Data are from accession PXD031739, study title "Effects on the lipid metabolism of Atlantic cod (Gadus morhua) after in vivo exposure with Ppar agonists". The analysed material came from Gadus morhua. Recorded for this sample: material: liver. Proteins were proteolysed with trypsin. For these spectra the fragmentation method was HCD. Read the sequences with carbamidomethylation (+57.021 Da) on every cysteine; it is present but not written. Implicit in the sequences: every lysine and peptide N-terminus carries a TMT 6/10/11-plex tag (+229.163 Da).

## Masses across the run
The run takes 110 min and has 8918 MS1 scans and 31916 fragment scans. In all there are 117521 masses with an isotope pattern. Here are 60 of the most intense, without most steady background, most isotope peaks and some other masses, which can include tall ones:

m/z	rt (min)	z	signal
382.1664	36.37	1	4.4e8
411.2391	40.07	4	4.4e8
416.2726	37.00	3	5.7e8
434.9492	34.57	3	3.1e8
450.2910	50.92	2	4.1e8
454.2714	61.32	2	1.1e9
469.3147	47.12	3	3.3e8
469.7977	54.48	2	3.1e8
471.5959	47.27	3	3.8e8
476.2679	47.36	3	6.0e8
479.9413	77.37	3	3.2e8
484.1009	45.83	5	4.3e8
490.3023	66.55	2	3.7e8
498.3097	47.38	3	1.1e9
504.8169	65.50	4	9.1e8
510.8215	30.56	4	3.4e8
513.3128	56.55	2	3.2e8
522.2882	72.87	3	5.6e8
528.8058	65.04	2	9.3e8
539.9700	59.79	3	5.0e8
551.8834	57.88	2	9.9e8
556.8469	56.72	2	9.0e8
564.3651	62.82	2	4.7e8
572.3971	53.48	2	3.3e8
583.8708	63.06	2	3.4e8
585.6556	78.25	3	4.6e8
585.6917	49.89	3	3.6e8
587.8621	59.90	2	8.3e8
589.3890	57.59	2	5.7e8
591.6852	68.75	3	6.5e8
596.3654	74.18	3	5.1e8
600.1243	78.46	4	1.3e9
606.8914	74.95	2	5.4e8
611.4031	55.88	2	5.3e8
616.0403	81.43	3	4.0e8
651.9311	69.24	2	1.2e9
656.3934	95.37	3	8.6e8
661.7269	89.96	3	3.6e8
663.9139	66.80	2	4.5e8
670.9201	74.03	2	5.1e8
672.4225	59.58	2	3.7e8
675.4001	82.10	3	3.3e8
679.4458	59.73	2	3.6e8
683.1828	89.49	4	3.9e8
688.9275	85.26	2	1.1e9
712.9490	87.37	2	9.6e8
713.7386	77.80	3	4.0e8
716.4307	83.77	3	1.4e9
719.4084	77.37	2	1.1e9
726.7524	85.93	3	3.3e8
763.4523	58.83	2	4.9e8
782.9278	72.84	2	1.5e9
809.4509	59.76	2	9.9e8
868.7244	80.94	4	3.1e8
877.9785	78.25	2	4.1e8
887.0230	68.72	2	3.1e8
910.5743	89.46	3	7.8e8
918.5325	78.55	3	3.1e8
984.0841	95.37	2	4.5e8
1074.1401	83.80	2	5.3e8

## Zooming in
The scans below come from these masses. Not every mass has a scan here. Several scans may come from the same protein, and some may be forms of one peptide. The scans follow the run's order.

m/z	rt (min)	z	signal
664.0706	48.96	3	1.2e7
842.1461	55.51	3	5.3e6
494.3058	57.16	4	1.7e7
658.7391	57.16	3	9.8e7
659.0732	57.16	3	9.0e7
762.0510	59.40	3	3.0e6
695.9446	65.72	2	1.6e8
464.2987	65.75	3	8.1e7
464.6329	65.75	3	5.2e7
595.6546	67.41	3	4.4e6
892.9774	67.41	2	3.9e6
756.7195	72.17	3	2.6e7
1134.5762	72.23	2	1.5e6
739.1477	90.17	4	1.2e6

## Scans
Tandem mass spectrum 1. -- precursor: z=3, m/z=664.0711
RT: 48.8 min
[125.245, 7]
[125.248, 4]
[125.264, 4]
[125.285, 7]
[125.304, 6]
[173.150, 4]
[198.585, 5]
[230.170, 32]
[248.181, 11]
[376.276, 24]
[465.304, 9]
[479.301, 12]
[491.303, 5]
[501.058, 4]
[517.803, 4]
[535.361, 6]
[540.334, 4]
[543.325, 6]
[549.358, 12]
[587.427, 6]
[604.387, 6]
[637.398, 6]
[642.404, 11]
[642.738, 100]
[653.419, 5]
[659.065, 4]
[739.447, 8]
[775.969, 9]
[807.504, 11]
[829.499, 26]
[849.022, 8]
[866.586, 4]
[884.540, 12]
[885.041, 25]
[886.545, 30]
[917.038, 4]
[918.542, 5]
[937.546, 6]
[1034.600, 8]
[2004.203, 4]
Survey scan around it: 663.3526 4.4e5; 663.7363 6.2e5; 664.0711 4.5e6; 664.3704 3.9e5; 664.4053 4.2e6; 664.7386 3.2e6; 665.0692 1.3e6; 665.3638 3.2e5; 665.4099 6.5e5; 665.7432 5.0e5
Hits:
1) M[Oxidation]GGLISKPQLDK - very strong, 99%
Fragment assignments: [(376.28, "y1"), (491.30, "y2"), (604.39, "y3"), (829.50, "y5"), (637.40, "y7^2+"), (807.50, "y11^2+"), (540.33, "b4-CH4SO"), (653.42, "b5-CH4SO"), (642.74, "precursor-CH4SO^3+"), (230.17, "tag ion")]

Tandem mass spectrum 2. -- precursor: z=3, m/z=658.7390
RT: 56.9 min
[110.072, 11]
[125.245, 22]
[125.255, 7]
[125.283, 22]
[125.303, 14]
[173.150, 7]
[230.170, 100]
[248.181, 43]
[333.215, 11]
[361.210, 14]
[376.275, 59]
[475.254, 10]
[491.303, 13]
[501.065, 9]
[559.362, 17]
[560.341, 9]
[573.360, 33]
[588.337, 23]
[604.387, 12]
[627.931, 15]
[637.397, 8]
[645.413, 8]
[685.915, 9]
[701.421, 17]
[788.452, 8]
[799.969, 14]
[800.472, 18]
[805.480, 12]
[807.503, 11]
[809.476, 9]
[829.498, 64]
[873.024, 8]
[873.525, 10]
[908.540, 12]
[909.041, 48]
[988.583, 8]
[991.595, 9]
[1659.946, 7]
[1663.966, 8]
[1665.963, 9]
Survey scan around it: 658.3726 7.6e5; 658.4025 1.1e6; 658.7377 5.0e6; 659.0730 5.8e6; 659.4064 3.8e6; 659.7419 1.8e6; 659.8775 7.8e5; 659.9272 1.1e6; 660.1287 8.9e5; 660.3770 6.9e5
Relative to scan 1, this peptide measures about 16.00 Da lighter. The peaks in common include that scan's y1, y2, y3, y5, y7^2+ and y11^2+.
Hits:
1) MGGLISKPQLDK - very strong, 99%
Fragment assignments: [(376.28, "y1"), (491.30, "y2"), (604.39, "y3"), (829.50, "y5"), (637.40, "y7^2+"), (807.50, "y11^2+"), (361.21, "b1"), (475.25, "b3"), (588.34, "b4"), (701.42, "b5"), (788.45, "b6"), (573.36, "b7^2+"), (685.92, "b9^2+"), (799.97, "b11^2+"), (333.22, "a1"), (560.34, "a4"), (230.17, "tag ion"), (800.47, "b11^2+ M+1")]

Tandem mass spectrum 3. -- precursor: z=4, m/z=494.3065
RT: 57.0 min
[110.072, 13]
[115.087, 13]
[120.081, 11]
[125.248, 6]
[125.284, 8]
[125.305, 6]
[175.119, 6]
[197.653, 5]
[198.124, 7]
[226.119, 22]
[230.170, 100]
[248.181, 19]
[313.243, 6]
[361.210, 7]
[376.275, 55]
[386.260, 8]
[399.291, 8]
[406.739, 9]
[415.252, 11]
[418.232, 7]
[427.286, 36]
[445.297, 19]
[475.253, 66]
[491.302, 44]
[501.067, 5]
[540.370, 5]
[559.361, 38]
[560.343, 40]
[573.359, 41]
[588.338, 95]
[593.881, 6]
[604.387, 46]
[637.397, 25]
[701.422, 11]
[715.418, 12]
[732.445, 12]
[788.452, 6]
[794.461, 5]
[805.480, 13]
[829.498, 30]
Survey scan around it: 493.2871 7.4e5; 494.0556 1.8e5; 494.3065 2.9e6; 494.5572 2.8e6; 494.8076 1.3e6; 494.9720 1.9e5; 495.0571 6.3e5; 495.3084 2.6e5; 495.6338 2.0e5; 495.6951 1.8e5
The same neutral mass as scan 2, at another charge and at about the same time. Shared peaks include scan 2's b5, b6, b7^2+, y1, y2, y3, y5 and y7^2+.
Hits:
1) MGGLISKPQLDK - very strong, 99%
Fragment assignments: [(376.28, "y1"), (491.30, "y2"), (604.39, "y3"), (732.45, "y4"), (829.50, "y5"), (415.25, "y5^2+"), (593.88, "y6^2+"), (637.40, "y7^2+"), (361.21, "b1"), (418.23, "b2"), (475.25, "b3"), (588.34, "b4"), (701.42, "b5"), (788.45, "b6"), (573.36, "b7^2+"), (715.42, "y4-NH3"), (406.74, "y5-NH3^2+"), (560.34, "a4"), (198.12, "int PQ-CO"), (226.12, "int PQ"), (427.29, "int SK-H2O"), (445.30, "int SK"), (230.17, "tag ion")]

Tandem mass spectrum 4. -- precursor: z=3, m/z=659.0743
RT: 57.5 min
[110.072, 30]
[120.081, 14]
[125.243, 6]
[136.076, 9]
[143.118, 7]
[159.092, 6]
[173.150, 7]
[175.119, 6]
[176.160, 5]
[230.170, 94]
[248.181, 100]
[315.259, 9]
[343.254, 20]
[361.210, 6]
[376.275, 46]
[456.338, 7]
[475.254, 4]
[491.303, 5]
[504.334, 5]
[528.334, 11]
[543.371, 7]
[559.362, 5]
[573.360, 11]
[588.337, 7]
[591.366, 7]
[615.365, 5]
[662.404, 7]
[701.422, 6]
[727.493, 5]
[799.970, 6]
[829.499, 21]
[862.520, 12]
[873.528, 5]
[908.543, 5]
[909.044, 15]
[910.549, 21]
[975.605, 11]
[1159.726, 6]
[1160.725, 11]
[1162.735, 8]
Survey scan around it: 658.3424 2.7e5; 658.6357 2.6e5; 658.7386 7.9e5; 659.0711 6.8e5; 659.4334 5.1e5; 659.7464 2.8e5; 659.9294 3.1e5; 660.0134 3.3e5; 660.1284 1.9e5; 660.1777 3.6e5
Hits:
1) MGGLISKPQLDK via the M+1 peak - very strong, 99%
Fragment assignments: [(376.28, "y1"), (491.30, "y2"), (829.50, "y5"), (361.21, "b1"), (475.25, "b3"), (588.34, "b4"), (701.42, "b5"), (573.36, "b7^2+"), (799.97, "b11^2+"), (230.17, "tag ion")]

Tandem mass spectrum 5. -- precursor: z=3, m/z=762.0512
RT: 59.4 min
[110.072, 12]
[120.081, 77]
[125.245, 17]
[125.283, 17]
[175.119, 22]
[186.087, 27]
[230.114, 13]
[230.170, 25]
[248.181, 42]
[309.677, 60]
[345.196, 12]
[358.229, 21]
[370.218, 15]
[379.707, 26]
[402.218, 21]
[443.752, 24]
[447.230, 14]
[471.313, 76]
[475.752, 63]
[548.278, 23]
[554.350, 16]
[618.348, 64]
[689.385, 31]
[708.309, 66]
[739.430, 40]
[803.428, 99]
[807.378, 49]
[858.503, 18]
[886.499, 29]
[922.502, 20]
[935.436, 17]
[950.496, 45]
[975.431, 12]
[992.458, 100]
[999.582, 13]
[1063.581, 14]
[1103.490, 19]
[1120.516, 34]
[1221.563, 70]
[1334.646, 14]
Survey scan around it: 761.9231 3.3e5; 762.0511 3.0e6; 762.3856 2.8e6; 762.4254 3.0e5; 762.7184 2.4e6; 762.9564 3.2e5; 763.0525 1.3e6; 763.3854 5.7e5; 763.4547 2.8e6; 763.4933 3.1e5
Hits:
1) GALM[Oxidation]ANFLTQGQVCTNGTR - very strong, 99%
Fragment assignments: [(175.12, "y1"), (447.23, "y4"), (548.28, "y5"), (708.31, "y6"), (807.38, "y7"), (935.44, "y8"), (992.46, "y9"), (1120.52, "y10"), (1221.56, "y11"), (1334.65, "y12"), (358.23, "b2"), (471.31, "b3"), (618.35, "b4"), (689.39, "b5"), (803.43, "b6"), (950.50, "b7"), (1063.58, "b8"), (975.43, "y9-NH3"), (1103.49, "y10-NH3"), (554.35, "b4-CH4SO"), (739.43, "b6-CH4SO"), (886.50, "b7-CH4SO"), (999.58, "b8-CH4SO"), (922.50, "a7"), (186.09, "int AN"), (230.11, "int TQ"), (120.08, "immonium F"), (230.17, "tag ion")]

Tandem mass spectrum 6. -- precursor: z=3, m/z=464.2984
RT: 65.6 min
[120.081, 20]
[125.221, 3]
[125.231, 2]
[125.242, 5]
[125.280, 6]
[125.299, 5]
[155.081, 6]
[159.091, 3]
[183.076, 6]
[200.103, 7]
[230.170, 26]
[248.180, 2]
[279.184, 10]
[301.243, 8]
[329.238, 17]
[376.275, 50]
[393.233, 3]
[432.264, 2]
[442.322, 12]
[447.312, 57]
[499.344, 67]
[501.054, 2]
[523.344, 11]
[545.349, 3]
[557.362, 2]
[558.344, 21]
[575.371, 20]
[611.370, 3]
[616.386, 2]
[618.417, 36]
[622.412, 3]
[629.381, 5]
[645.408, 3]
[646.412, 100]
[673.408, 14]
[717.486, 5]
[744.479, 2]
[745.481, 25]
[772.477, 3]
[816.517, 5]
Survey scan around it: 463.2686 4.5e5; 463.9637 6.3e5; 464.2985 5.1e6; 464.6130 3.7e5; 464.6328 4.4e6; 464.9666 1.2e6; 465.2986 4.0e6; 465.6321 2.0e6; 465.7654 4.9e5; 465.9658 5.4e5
Hits:
1) VLGFVAQAK - very strong, 99%
Fragment assignments: [(376.28, "y1"), (447.31, "y2"), (575.37, "y3"), (329.24, "b1"), (442.32, "b2"), (499.34, "b3"), (646.41, "b4"), (745.48, "b5"), (816.52, "b6"), (557.36, "y3-H2O"), (558.34, "y3-NH3"), (629.38, "y4-NH3"), (301.24, "a1"), (618.42, "a4"), (717.49, "a5"), (200.10, "int AQ"), (120.08, "immonium F"), (230.17, "tag ion")]

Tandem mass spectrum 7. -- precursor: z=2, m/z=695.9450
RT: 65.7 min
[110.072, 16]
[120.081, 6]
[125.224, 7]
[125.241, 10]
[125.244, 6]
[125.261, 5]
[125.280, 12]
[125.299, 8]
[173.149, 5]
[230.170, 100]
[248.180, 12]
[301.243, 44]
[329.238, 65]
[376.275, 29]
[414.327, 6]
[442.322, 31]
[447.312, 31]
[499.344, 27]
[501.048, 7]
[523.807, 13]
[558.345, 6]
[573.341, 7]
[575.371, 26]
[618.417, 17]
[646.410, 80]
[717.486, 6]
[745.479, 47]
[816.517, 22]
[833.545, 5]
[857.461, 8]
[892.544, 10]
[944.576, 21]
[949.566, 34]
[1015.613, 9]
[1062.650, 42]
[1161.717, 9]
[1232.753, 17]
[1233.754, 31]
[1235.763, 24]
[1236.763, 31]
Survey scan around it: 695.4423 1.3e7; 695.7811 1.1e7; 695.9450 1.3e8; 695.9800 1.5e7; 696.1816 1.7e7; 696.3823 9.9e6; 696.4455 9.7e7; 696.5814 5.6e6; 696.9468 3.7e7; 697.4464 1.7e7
Same neutral mass as scan 6, in a different charge state and at about the same time. Recurring here: that scan's b2, b3, b4, b5, b6, y1, y2 and y3.
Hits:
1) VLGFVAQAK - very strong, 99%
Fragment assignments: [(376.28, "y1"), (447.31, "y2"), (575.37, "y3"), (892.54, "y6"), (949.57, "y7"), (1062.65, "y8"), (329.24, "b1"), (442.32, "b2"), (499.34, "b3"), (646.41, "b4"), (745.48, "b5"), (816.52, "b6"), (944.58, "b7"), (1015.61, "b8"), (558.35, "y3-NH3"), (301.24, "a1"), (414.33, "a2"), (618.42, "a4"), (717.49, "a5"), (120.08, "immonium F"), (230.17, "tag ion")]

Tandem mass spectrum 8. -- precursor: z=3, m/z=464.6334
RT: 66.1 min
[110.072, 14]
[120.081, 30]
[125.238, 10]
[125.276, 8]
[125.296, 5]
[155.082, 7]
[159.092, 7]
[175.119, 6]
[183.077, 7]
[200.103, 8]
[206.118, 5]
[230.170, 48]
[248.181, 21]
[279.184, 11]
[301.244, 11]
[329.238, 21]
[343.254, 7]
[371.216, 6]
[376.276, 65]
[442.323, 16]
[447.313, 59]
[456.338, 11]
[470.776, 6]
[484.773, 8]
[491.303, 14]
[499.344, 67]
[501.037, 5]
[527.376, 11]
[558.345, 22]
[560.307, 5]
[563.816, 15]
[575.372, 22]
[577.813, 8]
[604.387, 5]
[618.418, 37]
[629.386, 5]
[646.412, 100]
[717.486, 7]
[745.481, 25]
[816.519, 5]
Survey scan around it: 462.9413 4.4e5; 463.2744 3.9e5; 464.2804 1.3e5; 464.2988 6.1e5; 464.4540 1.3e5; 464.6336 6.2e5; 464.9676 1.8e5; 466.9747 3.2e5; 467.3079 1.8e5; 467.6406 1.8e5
Hits:
1) VLGFVAQAK via the M+1 peak - very strong, 99%
Fragment assignments: [(376.28, "y1"), (447.31, "y2"), (575.37, "y3"), (329.24, "b1"), (442.32, "b2"), (499.34, "b3"), (646.41, "b4"), (745.48, "b5"), (816.52, "b6"), (558.35, "y3-NH3"), (629.39, "y4-NH3"), (301.24, "a1"), (618.42, "a4"), (717.49, "a5"), (200.10, "int AQ"), (120.08, "immonium F"), (230.17, "tag ion")]

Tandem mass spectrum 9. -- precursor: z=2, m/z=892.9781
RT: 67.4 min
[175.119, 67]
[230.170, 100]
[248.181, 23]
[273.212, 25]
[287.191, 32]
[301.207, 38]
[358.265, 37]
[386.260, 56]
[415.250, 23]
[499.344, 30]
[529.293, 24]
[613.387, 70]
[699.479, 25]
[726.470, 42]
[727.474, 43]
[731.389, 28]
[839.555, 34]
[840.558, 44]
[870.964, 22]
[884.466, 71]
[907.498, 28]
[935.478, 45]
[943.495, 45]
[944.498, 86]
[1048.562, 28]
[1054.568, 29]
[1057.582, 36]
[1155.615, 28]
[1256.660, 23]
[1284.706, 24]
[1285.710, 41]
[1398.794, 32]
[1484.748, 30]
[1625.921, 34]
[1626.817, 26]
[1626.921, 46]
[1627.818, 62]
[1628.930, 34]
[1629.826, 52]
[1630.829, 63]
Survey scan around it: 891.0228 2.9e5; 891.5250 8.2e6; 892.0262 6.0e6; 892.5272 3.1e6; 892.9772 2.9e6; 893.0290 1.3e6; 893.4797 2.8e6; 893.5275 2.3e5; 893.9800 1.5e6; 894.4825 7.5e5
Hits:
1) ANNTTFGLASGVFTR - very strong, 99%
Fragment assignments: [(175.12, "y1"), (907.50, "y9"), (1054.57, "y10"), (1155.62, "y11"), (1256.66, "y12"), (1484.75, "y14"), (301.21, "b1"), (415.25, "b2"), (529.29, "b3"), (731.39, "b5"), (935.48, "b7"), (1048.56, "b8"), (273.21, "a1"), (884.47, "precursor-NH3^2+"), (230.17, "tag ion")]
Probably mixed in: GVINILPGSGSVVGQR, charge 2, m/z 891.52; its peaks: b2 386.26, b3 499.34, b4 613.39, b5 726.47, b6 839.56, y10 943.50

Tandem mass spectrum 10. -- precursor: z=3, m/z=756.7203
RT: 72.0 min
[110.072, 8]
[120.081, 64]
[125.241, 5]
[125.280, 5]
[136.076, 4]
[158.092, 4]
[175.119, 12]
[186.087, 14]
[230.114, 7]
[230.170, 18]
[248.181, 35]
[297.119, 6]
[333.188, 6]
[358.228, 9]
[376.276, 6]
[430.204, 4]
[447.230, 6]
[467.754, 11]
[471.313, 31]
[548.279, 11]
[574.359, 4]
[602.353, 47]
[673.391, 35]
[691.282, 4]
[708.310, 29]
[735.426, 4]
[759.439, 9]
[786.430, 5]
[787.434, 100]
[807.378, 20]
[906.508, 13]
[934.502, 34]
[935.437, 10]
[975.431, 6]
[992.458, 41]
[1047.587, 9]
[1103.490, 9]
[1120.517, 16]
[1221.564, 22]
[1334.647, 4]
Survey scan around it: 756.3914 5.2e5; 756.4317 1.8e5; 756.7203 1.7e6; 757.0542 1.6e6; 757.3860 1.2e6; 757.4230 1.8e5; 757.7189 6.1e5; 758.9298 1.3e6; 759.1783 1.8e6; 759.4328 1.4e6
Compared with scan 5, this peptide measures about 15.99 Da lighter. The peaks in common include that scan's y5, y6, y7, y8, y9, y10, y11 and y12. Moved by the same mass: scan 5's b4 to 602.35, b5 to 673.39, b6 to 787.43, b7 to 934.50, b8 to 1047.59.
Hits:
1) GALMANFLTQGQVCTNGTR - very strong, 99%
Fragment assignments: [(175.12, "y1"), (333.19, "y3"), (447.23, "y4"), (548.28, "y5"), (708.31, "y6"), (807.38, "y7"), (935.44, "y8"), (992.46, "y9"), (1120.52, "y10"), (1221.56, "y11"), (1334.65, "y12"), (358.23, "b2"), (471.31, "b3"), (602.35, "b4"), (673.39, "b5"), (787.43, "b6"), (934.50, "b7"), (1047.59, "b8"), (158.09, "y1-NH3"), (430.20, "y4-NH3"), (691.28, "y6-NH3"), (975.43, "y9-NH3"), (1103.49, "y10-NH3"), (574.36, "a4"), (759.44, "a6"), (906.51, "a7"), (186.09, "int AN"), (230.11, "int TQ"), (120.08, "immonium F"), (230.17, "tag ion")]

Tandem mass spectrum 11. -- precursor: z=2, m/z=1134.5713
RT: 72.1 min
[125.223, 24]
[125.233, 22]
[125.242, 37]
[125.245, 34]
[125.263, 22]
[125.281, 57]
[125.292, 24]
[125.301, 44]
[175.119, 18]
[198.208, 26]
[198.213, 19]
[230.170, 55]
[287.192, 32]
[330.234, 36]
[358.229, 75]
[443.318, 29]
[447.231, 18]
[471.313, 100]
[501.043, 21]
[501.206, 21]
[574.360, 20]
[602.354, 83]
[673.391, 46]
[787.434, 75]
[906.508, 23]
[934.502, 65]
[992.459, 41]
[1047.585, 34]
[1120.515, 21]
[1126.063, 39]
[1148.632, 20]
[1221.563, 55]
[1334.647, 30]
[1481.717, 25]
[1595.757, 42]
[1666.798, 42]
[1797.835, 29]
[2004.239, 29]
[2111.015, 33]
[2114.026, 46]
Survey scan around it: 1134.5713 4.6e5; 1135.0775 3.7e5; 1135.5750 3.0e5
The same neutral mass as scan 10, at another charge and at about the same time. Shared peaks include that scan's b7, b8, y1, y4, y9, y10, y11 and y12.
Hits:
1) GALMANFLTQGQVCTNGTR - very strong, 99%
Fragment assignments: [(175.12, "y1"), (447.23, "y4"), (992.46, "y9"), (1120.52, "y10"), (1221.56, "y11"), (1334.65, "y12"), (1481.72, "y13"), (1595.76, "y14"), (1666.80, "y15"), (1797.84, "y16"), (287.19, "b1"), (358.23, "b2"), (471.31, "b3"), (602.35, "b4"), (673.39, "b5"), (787.43, "b6"), (934.50, "b7"), (1047.59, "b8"), (1148.63, "b9"), (330.23, "a2"), (443.32, "a3"), (574.36, "a4"), (906.51, "a7"), (1126.06, "precursor-NH3^2+"), (230.17, "tag ion")]

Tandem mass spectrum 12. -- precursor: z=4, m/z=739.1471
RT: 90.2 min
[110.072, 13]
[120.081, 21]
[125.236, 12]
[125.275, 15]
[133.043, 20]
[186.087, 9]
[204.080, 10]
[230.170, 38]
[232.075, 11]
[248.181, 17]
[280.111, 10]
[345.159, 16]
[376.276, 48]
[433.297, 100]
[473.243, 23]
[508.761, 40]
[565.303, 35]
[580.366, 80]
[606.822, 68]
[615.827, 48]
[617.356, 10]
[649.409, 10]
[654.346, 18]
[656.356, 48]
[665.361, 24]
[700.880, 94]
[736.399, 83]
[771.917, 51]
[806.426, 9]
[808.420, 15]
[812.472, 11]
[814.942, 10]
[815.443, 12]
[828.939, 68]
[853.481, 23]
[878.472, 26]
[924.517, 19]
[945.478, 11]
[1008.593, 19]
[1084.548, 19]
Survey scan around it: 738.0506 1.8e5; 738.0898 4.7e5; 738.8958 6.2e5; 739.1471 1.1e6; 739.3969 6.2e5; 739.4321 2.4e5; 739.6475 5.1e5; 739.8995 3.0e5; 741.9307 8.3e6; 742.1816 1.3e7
Hits: no peptide assigned

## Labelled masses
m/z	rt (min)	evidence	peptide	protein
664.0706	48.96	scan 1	M[Oxidation]GGLISKPQLDK	ALDH9A1
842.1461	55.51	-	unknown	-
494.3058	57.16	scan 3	MGGLISKPQLDK	ALDH9A1
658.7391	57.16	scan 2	MGGLISKPQLDK	ALDH9A1
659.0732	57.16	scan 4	MGGLISKPQLDK via the M+1 peak	ALDH9A1
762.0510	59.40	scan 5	GALM[Oxidation]ANFLTQGQVCTNGTR	ALDH9A1
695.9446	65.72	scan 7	VLGFVAQAK	ALDH9A1
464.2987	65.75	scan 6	VLGFVAQAK	ALDH9A1
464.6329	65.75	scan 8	VLGFVAQAK via the M+1 peak	ALDH9A1
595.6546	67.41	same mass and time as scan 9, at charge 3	ANNTTFGLASGVFTR	ALDH9A1
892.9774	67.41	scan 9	ANNTTFGLASGVFTR	ALDH9A1
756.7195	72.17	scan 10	GALMANFLTQGQVCTNGTR	ALDH9A1
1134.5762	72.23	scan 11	GALMANFLTQGQVCTNGTR	ALDH9A1
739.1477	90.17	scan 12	unknown	-

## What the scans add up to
- Scans 1, 2, 3, 4, 5, 6, 7, 8, 9, 10 and 11: 4 peptides of Aldehyde dehydrogenase 9 family, member A1a, tandem duplicate 1 (ALDH9A1, A0A8C5BB35). These scans cover residues 285-303, 337-357 and 422-436 of its 545 residues.